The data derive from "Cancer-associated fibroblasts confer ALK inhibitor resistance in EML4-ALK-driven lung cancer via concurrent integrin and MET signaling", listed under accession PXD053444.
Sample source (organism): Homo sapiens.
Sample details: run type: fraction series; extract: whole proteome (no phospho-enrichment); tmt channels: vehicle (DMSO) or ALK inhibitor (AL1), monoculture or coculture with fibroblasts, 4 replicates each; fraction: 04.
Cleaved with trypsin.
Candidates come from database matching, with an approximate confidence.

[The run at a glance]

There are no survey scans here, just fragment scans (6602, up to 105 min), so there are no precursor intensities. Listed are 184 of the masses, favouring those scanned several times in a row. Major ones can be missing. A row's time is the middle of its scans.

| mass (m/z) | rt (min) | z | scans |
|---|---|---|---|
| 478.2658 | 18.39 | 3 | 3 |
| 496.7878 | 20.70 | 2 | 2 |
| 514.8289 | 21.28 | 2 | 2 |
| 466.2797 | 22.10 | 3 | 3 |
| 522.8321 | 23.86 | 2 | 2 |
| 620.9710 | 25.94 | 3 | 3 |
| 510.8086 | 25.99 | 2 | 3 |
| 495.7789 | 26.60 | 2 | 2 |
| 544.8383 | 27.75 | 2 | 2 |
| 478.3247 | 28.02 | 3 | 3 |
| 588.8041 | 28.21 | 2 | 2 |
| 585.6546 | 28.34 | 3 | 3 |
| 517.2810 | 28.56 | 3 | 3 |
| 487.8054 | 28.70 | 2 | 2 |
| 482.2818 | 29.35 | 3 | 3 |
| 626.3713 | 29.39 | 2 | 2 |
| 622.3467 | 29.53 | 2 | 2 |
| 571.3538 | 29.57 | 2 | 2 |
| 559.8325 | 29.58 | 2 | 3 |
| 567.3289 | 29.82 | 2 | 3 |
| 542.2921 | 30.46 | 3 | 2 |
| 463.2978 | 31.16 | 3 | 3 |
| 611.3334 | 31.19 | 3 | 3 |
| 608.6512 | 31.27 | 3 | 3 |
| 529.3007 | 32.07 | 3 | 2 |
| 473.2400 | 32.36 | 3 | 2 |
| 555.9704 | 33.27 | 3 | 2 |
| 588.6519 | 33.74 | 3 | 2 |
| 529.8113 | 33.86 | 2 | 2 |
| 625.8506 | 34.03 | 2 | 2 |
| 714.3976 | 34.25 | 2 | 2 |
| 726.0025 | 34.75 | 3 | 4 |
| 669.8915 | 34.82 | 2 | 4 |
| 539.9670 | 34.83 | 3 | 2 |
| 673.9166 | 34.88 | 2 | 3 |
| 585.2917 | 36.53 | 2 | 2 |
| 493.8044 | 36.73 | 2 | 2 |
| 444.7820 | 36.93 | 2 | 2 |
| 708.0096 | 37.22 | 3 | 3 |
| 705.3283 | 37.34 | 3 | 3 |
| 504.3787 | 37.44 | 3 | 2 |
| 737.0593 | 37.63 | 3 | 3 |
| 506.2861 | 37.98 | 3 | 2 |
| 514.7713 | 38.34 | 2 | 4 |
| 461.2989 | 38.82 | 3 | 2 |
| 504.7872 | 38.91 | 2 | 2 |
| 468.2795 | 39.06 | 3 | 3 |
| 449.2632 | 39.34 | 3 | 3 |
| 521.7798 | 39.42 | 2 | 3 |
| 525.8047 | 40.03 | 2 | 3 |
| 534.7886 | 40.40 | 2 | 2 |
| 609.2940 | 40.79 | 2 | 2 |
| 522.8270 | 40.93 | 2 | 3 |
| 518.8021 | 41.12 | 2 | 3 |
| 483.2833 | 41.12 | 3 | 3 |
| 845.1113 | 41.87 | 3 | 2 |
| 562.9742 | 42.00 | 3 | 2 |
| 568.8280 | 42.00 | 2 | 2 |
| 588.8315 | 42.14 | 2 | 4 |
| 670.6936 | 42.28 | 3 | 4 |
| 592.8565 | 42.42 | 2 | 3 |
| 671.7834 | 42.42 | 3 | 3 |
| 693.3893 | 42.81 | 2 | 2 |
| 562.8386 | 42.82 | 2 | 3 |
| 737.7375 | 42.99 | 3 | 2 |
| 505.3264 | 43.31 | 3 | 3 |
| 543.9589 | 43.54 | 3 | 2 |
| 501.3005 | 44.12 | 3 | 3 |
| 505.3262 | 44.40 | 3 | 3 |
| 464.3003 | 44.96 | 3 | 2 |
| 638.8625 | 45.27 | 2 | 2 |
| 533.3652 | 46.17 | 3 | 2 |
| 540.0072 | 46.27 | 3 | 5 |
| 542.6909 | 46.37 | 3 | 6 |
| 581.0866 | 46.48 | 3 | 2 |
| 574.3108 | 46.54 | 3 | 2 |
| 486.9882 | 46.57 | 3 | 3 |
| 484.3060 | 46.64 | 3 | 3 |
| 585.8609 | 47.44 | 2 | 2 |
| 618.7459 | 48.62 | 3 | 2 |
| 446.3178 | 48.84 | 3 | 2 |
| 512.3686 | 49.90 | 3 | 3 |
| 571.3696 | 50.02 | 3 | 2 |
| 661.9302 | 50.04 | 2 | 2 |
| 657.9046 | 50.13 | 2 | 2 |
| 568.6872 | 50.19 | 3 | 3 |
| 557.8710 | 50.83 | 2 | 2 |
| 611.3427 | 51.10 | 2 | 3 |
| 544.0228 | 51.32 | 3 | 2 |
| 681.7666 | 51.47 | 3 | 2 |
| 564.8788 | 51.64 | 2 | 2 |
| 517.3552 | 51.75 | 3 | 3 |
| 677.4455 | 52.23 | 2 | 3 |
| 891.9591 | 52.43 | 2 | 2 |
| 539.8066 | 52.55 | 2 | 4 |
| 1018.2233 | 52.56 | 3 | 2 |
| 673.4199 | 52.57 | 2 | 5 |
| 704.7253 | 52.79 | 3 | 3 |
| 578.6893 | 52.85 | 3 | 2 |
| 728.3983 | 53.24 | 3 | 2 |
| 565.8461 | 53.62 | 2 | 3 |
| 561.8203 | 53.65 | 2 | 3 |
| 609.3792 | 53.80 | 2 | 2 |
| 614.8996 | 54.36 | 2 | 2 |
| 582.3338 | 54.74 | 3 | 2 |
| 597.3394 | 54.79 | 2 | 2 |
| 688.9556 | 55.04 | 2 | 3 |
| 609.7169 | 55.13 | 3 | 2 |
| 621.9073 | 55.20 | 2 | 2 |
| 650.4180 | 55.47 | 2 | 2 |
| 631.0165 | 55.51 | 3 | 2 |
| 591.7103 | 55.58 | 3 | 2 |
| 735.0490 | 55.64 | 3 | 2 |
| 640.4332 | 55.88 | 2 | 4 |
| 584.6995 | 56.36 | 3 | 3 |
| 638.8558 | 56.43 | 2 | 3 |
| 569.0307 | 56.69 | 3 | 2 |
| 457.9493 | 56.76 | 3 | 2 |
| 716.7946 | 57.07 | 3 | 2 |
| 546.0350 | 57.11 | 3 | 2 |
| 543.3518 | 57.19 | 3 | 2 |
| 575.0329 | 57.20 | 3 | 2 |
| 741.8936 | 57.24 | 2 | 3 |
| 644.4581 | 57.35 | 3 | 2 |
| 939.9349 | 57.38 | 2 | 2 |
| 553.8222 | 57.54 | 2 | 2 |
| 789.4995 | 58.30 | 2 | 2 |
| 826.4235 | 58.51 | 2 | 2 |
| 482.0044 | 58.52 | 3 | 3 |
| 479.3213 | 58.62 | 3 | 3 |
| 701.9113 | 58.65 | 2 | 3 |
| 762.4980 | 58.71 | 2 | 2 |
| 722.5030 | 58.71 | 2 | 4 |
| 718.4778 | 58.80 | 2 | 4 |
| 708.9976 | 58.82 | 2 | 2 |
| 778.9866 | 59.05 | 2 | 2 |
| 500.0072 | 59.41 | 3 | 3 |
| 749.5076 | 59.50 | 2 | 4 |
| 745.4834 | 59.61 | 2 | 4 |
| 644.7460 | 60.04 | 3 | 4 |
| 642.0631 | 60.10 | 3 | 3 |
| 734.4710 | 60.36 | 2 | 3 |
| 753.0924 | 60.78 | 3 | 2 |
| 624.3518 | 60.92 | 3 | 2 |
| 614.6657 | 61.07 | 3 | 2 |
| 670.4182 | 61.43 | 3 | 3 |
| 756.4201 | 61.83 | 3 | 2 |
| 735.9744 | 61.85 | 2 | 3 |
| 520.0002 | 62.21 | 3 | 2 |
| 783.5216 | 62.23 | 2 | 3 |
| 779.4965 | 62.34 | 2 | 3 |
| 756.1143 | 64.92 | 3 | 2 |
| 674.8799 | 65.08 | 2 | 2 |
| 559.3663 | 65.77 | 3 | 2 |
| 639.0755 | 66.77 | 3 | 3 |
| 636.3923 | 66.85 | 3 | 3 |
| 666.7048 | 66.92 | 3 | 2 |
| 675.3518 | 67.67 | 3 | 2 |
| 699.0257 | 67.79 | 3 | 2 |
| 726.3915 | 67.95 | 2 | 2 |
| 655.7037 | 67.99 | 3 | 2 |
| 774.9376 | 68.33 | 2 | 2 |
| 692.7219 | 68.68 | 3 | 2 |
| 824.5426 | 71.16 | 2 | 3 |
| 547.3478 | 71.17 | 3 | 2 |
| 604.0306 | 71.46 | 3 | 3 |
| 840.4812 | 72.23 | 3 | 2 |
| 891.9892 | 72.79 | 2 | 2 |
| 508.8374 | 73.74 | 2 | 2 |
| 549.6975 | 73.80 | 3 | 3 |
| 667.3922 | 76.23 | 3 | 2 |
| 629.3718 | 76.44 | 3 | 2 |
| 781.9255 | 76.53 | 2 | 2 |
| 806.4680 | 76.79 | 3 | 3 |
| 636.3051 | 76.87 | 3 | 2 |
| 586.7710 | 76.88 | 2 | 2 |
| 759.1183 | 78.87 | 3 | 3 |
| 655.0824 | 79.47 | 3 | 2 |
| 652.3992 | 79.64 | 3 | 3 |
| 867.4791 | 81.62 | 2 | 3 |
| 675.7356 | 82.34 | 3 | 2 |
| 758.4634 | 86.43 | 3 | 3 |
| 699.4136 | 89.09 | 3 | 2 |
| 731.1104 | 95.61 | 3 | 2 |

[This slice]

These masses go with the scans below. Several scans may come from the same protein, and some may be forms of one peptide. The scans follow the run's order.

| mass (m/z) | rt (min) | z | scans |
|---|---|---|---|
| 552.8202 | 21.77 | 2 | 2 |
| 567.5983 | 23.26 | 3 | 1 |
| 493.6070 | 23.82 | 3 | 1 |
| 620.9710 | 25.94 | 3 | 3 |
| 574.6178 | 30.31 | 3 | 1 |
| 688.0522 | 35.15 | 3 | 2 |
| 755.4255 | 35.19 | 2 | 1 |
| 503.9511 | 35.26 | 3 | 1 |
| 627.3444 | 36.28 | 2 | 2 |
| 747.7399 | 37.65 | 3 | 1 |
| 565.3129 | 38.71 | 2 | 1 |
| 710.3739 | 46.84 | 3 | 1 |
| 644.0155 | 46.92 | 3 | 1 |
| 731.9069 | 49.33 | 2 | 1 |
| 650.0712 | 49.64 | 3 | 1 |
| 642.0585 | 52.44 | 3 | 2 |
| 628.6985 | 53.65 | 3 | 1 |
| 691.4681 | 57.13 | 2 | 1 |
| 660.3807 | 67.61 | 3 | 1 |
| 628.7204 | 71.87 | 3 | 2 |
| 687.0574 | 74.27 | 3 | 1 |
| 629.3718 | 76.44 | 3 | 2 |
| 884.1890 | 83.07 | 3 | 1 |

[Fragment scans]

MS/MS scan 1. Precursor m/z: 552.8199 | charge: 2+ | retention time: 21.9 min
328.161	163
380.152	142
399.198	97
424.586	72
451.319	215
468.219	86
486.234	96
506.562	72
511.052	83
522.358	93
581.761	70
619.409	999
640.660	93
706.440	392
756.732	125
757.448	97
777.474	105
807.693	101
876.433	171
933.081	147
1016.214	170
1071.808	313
Peptide: GAQAASPAK(tmtpro) (very strong, 99%)
From: Tyrosine-protein phosphatase non-receptor type 1 (PTPN1, P18031)
Annotated peaks: y3 (619.409); y4 (706.440); y1 (451.319); b4 (328.161); y5 (777.474); b5 (399.198); b6 (486.234); y2 (522.358); b6-H2O (468.219)

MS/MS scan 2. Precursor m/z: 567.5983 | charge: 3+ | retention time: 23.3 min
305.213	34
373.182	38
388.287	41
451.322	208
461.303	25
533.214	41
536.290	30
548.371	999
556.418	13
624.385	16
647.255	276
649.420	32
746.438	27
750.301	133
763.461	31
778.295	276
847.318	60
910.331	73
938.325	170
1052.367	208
Peptide: RSEC(cam)NMC(cam)NTPK(tmtpro) (very strong, 99%)
From: Zinc finger Ran-binding domain-containing protein 2 (ZRANB2, O95218)
Annotated peaks: y2 (548.371); b6 (778.295); b5 (647.255); b8 (1052.367); y1 (451.322); b7 (938.325); a6 (750.301); a7 (910.331); b4 (533.214); b3 (373.182); tag ion (305.213); y3 (649.420); y4 (763.461); y4-NH3 (746.438)

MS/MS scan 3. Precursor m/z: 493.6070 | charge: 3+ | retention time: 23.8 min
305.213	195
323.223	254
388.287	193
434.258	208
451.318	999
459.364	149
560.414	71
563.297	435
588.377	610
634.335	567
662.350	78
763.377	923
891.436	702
Peptide: (tmtpro)-EEAEQHK(tmtpro) (very strong, 99%)
From: NF-kappa-B essential modulator (IKBKG, Q9Y6K9)
Annotated peaks: y1 (451.318); b4 (763.377); b5 (891.436); y2 (588.377); b3 (634.335); b2 (563.297); b1 (434.258); tag ion (305.213)

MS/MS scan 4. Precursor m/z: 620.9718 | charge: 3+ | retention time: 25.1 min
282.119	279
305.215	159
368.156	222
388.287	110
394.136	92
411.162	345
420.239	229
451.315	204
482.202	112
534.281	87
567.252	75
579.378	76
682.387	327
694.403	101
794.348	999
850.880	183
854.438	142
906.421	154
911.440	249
Peptide: (tmtpro)-DSDGDGRGDAC(cam)K(tmtpro) (strong, 90%)
From: Thrombospondin-1 (THBS1, P07996)
Annotated peaks: b5 (794.348); y3 (682.387); b1 (420.239); y1 (451.315); tag ion (305.215); y5 (854.438); y7^2 (534.281)

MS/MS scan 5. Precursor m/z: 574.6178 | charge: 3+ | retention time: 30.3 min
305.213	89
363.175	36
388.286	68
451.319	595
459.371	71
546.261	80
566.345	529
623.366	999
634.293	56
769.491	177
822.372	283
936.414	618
Peptide: STNSRFENYGDK(tmtpro) (very strong, 99%)
From: Heterogeneous nuclear ribonucleoprotein U-like protein 1 (HNRNPUL1, Q9BUJ2)
Annotated peaks: y3 (623.366); b8 (936.414); y1 (451.319); y2 (566.345); b7 (822.372); tag ion (305.213); b5 (546.261)

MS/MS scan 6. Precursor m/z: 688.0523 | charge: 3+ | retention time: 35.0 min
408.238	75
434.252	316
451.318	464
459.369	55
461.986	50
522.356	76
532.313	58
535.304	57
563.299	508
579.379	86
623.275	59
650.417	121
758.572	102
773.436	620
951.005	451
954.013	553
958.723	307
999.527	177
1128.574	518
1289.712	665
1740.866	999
Peptide: (tmtpro)-EEPLPEEQRQAK(tmtpro) (very strong, 99%)
From: Band 4.1-like protein 2 (EPB41L2, O43491)
Annotated peaks: y8 (1289.712); b4 (773.436); b7 (1128.574); b2 (563.299); y1 (451.318); b1 (434.252); b6 (999.527); y3 (650.417); y2 (522.356); y6^2 (532.313); a2 (535.304)

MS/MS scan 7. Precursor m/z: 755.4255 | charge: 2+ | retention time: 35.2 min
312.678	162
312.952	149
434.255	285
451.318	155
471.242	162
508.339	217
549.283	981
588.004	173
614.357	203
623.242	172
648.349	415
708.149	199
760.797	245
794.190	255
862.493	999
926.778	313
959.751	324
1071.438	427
Peptide: (tmtpro)-EDVPEQGK(tmtpro) (very strong, 98%)
From: Putative E3 ubiquitin-protein ligase UBR7 (UBR7, Q8N806)
Annotated peaks: y5 (862.493); b2 (549.283); b3 (648.349); b1 (434.255); y2 (508.339); y1 (451.318)

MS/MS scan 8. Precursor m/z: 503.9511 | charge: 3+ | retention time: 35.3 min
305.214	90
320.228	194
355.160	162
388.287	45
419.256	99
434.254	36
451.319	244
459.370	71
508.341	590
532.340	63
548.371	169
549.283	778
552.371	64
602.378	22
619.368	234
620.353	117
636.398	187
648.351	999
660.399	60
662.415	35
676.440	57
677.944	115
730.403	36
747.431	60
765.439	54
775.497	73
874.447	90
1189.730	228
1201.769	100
The same neutral mass as scan 7, in a different charge state and at about the same time. The peaks in common include scan 7's b1, b2, b3, y1 and y2.
Peptide: (tmtpro)-EDVPEQGK(tmtpro) (very strong, 99%)
From: Putative E3 ubiquitin-protein ligase UBR7 (UBR7, Q8N806)
Annotated peaks: b3 (648.351); b2 (549.283); y2 (508.341); y1 (451.319); y3-NH3 (619.368); y3 (636.398); int(PEQ) (355.160); a3 (620.353); b5 (874.447); tag ion (305.214); y4-H2O (747.431); y4 (765.439); b1 (434.254)

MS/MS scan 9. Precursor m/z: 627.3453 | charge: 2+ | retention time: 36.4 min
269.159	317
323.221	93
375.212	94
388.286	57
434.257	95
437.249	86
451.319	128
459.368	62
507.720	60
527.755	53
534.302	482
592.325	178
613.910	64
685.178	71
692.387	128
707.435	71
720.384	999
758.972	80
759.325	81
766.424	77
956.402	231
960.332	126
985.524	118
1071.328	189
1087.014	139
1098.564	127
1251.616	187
Peptide: (tmtpro)-ESAQPPAHL (very strong, 98%)
From: Copper chaperone for superoxide dismutase (CCS, O14618)
Annotated peaks: b4 (720.384); y5 (534.302); y2 (269.159); b3 (592.325); a4 (692.387); b7 (985.524); b1 (434.257); y4 (437.249)

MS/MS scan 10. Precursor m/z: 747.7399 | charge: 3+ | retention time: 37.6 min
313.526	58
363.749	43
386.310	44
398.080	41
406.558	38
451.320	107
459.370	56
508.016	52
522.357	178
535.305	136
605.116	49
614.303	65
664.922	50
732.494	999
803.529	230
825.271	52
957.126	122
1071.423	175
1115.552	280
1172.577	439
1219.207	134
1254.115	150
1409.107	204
Peptide: (tmtpro)-ETPPAEGEGHEAPIAK(tmtpro) (strong, 90%)
From: SH3 and PX domain-containing protein 2A (SH3PXD2A, Q5TCZ1)
Annotated peaks: y4 (732.494); b9 (1172.577); b8 (1115.552); y5 (803.529); y2 (522.357); b2 (535.305); y1 (451.320)

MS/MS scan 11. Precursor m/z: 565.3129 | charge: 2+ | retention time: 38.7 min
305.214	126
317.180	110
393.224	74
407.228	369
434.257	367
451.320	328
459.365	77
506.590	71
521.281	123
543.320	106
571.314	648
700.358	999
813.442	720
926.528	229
Peptide: (tmtpro)-EHELLNA (strong, 85%)
From: Islet cell autoantigen 1 (ICA1, Q05084)
Annotated peaks: b3 (700.358); b4 (813.442); b2 (571.314); b4^2 (407.228); b1 (434.257); b5 (926.528); tag ion (305.214); y3 (317.180); a2 (543.320)

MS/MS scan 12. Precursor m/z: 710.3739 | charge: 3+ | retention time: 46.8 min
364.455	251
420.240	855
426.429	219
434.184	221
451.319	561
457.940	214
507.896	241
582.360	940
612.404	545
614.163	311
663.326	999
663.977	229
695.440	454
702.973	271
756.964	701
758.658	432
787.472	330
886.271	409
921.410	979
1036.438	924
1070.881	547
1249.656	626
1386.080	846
Peptide: (tmtpro)-DQDEEDRELIMK(tmtpro) (very strong, 99%)
From: Ribosome quality control complex subunit NEMF (NEMF, O60524)
Annotated peaks: b3 (663.326); b5 (921.410); y2 (582.360); b6 (1036.438); b1 (420.240); y1 (451.319); y3 (695.440)

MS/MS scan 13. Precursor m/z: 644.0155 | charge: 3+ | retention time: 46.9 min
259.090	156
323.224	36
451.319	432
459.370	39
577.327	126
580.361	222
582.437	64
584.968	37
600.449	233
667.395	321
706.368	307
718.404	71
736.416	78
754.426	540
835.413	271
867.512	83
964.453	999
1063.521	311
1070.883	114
Peptide: (tmtpro)-NSAEEEVLSSEK(tmtpro) (very strong, 99%)
From: PHD finger protein 14 (PHF14, O94880)
Annotated peaks: b6 (964.453); y4 (754.426); y1 (451.319); y3 (667.395); b7 (1063.521); b4 (706.368); b5 (835.413); y2 (580.361); int(EE) (259.090); b3 (577.327); y5 (867.512); y4-H2O (736.416)

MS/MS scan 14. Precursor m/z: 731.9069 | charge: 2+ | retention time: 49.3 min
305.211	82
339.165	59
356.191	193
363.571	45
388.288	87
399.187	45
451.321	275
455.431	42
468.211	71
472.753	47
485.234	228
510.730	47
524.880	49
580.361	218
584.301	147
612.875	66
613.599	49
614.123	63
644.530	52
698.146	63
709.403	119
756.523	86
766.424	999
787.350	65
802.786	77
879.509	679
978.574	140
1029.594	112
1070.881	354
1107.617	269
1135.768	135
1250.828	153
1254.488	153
Peptide: NLQEVLGEEK(tmtpro) (very strong, 99%)
From: Tyrosine--tRNA ligase, cytoplasmic (YARS1, P54577)
Annotated peaks: y4 (766.424); y5 (879.509); y1 (451.321); y7 (1107.617); b4 (485.234); y2 (580.361); b3 (356.191); b5 (584.301); y6 (978.574); y3 (709.403); tag ion (305.211); b4-NH3 (468.211); b3-NH3 (339.165)

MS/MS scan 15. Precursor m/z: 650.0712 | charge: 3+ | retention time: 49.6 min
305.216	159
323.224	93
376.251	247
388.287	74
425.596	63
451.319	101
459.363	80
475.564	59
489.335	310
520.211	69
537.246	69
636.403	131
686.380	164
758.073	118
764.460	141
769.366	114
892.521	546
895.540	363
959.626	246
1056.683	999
Peptide: (tmtpro)-AIFQQPPVGVRK(tmtpro) (very strong, 99%)
From: ATP-dependent RNA helicase DHX30 (DHX30, Q7L2E3)
Annotated peaks: y7 (1056.683); b5 (892.521); b2 (489.335); b1 (376.251); y6 (959.626); tag ion (305.216); b4 (764.460); b3 (636.403); y1 (451.319)

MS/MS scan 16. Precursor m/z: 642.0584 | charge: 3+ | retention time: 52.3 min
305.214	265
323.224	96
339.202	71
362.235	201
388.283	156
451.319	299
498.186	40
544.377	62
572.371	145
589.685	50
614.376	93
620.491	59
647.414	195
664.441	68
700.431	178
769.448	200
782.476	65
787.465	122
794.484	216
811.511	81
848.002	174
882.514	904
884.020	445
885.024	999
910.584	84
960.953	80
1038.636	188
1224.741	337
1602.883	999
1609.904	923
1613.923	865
Peptide: (tmtpro)-GPLQSVQVFGRK(tmtpro) (very strong, 99%)
From: Small ribosomal subunit protein uS9 (RPS16, P62249)
Annotated peaks: y8 (1224.741); y1 (451.319); tag ion (305.214); y4-NH3 (794.484); b1 (362.235); b5-H2O (769.448); y3-NH3 (647.414); y6 (1038.636); b4 (700.431); b3 (572.371); b5 (787.465); y5 (910.584); y4 (811.511); int(PLQ) (339.202); y3 (664.441); a3 (544.377)

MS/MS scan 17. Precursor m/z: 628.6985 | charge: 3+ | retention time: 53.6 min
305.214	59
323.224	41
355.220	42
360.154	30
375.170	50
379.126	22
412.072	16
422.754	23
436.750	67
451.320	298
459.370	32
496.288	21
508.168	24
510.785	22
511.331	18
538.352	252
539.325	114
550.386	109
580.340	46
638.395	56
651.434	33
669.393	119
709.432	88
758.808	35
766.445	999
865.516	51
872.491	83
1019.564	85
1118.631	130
Peptide: (tmtpro)-PHVAYFVPMSK(tmtpro) (strong, 90%)
From: Tyrosine--tRNA ligase, cytoplasmic (YARS1, P54577)
Annotated peaks: y4 (766.445); y1 (451.320); y2 (538.352); b7 (1118.631); y3 (669.393); b2 (539.325); b4 (709.432); b6 (1019.564); b5 (872.491); b5^2 (436.750); tag ion (305.214); b3 (638.395); y5 (865.516); b4^2 (355.220); a2 (511.331)

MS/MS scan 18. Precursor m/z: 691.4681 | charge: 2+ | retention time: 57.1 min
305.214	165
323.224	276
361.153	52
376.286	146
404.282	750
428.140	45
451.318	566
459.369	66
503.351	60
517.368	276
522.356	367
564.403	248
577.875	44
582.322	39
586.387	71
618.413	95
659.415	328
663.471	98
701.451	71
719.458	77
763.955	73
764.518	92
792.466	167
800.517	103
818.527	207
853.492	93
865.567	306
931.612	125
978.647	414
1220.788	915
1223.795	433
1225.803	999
Peptide: (tmtpro)-VITTVLK(tmtpro) (very strong, 99%)
From: Golgin subfamily A member 4 (GOLGA4, Q13439)
Annotated peaks: b1 (404.282); y1 (451.318); y6 (978.647); y5 (865.567); b2 (517.368); y2 (564.403); b5 (818.527); tag ion (305.214); a1 (376.286); b6 (931.612); b5-H2O (800.517); y3 (663.471); b3 (618.413); y4 (764.518); b4 (719.458); b4-H2O (701.451)

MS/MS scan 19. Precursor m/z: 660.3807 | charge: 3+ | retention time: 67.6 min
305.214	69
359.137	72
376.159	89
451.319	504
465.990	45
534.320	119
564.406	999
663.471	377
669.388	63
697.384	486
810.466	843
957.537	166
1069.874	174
Peptide: (tmtpro)-TQYIFNNMVLK(tmtpro) (very strong, 99%)
From: Alpha-mannosidase 2 (MAN2A1, Q16706)
Annotated peaks: y2 (564.406); b4 (810.466); y1 (451.319); b3 (697.384); y3 (663.471); b5 (957.537); b2 (534.320); int(FNN) (376.159); tag ion (305.214); a3 (669.388)

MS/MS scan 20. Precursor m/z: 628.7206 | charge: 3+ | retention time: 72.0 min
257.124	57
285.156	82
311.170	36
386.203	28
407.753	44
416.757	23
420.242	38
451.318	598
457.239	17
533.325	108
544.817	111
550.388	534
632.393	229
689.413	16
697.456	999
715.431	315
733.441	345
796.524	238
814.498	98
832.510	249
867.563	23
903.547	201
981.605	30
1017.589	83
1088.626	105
Peptide: (tmtpro)-DIVTVANAVFVK(tmtpro) (very strong, 99%)
From: Glia-derived nexin (SERPINE2, P07093)
Annotated peaks: y3 (697.456); y1 (451.318); y2 (550.388); b4 (733.441); b4-H2O (715.431); b5 (832.510); y4 (796.524); b3 (632.393); b6 (903.547); b2 (533.325); b8 (1088.626); b5-H2O (814.498); b7 (1017.589); int(VAN) (285.156); int(ANA) (257.124); b1 (420.242); y6 (981.605); int(TVAN) (386.203); y5 (867.563)

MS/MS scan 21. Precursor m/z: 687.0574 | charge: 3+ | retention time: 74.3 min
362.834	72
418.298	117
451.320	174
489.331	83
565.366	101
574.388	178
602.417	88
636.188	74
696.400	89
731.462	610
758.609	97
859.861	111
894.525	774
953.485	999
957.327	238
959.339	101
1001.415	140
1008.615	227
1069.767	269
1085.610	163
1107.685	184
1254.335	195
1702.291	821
Peptide: (tmtpro)-LALEYIVPC(cam)MNK(tmtpro) (very strong, 99%)
From: Egl nine homolog 1 (EGLN1, Q9GZT9)
Annotated peaks: y5 (953.485); b5 (894.525); b4 (731.462); y1 (451.320); b1 (418.298); y2 (565.366); y3 (696.400); b3 (602.417); b2 (489.331)

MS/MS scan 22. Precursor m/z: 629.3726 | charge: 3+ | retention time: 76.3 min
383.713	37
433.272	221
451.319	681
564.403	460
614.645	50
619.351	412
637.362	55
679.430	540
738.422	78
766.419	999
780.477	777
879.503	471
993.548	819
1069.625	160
Peptide: (tmtpro)-QWFINITDIK(tmtpro) (very strong, 99%)
From: Isoleucine--tRNA ligase, mitochondrial (IARS2, Q9NSE4)
Annotated peaks: b3 (766.419); b5 (993.548); y4 (780.477); y1 (451.319); y3 (679.430); b4 (879.503); y2 (564.403); b2 (619.351); b1 (433.272); a3 (738.422)

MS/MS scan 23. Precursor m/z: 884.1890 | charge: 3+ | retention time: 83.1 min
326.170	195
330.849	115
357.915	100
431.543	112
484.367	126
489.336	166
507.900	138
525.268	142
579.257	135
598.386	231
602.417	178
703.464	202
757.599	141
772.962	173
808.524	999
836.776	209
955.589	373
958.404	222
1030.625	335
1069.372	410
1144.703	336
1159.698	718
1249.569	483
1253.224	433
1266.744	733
Peptide: (tmtpro)-ALLTTNQLPQPDVFPLFK(tmtpro) (strong, 90%)
From: Protein AATF (AATF, Q9NY61)
Annotated peaks: y4 (808.524); y8 (1266.744); b8 (1159.698); y5 (955.589); y2 (598.386); b4 (703.464); b3 (602.417); b2 (489.336)

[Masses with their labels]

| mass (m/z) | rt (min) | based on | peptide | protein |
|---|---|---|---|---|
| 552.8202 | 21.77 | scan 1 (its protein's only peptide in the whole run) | GAQAASPAK(tmtpro) | PTPN1 (rests on one peptide) |
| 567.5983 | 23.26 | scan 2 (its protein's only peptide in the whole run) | RSEC(cam)NMC(cam)NTPK(tmtpro) | ZRANB2 (rests on one peptide) |
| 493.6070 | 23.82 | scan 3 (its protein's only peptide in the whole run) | (tmtpro)-EEAEQHK(tmtpro) | IKBKG (rests on one peptide) |
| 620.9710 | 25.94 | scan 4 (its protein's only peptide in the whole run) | (tmtpro)-DSDGDGRGDAC(cam)K(tmtpro) | THBS1 (rests on one peptide) |
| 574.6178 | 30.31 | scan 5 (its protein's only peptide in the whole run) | STNSRFENYGDK(tmtpro) | HNRNPUL1 (rests on one peptide) |
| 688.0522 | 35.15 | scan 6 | (tmtpro)-EEPLPEEQRQAK(tmtpro) | EPB41L2 |
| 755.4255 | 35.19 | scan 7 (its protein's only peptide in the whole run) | (tmtpro)-EDVPEQGK(tmtpro) | UBR7 (rests on one peptide) |
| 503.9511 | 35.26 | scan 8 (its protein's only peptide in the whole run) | (tmtpro)-EDVPEQGK(tmtpro) | UBR7 (rests on one peptide) |
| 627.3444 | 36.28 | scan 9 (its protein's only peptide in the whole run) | (tmtpro)-ESAQPPAHL | CCS (rests on one peptide) |
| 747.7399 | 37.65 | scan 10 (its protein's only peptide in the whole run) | (tmtpro)-ETPPAEGEGHEAPIAK(tmtpro) | SH3PXD2A (rests on one peptide) |
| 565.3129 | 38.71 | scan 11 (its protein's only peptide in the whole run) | (tmtpro)-EHELLNA | ICA1 (rests on one peptide) |
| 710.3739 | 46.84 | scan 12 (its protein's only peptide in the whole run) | (tmtpro)-DQDEEDRELIMK(tmtpro) | NEMF (rests on one peptide) |
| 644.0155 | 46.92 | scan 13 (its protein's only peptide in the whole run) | (tmtpro)-NSAEEEVLSSEK(tmtpro) | PHF14 (rests on one peptide) |
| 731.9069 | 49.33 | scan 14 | NLQEVLGEEK(tmtpro) | YARS1 |
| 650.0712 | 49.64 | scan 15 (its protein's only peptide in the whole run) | (tmtpro)-AIFQQPPVGVRK(tmtpro) | DHX30 (rests on one peptide) |
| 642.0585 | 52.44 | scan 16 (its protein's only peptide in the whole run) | (tmtpro)-GPLQSVQVFGRK(tmtpro) | RPS16 (rests on one peptide) |
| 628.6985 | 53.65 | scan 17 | (tmtpro)-PHVAYFVPMSK(tmtpro) | YARS1 |
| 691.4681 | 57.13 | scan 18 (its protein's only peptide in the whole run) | (tmtpro)-VITTVLK(tmtpro) | GOLGA4 (rests on one peptide) |
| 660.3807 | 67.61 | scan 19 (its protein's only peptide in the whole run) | (tmtpro)-TQYIFNNMVLK(tmtpro) | MAN2A1 (rests on one peptide) |
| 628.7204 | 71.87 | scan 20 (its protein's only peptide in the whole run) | (tmtpro)-DIVTVANAVFVK(tmtpro) | SERPINE2 (rests on one peptide) |
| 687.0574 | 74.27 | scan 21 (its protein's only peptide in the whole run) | (tmtpro)-LALEYIVPC(cam)MNK(tmtpro) | EGLN1 (rests on one peptide) |
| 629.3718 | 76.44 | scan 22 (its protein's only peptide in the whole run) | (tmtpro)-QWFINITDIK(tmtpro) | IARS2 (rests on one peptide) |
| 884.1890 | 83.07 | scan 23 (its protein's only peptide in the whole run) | (tmtpro)-ALLTTNQLPQPDVFPLFK(tmtpro) | AATF (rests on one peptide) |

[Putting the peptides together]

- Scans 14 and 17: 2 peptides of Tyrosine--tRNA ligase, cytoplasmic (YARS1, P54577). These scans cover residues 17-26 and 48-58 of its 528 residues.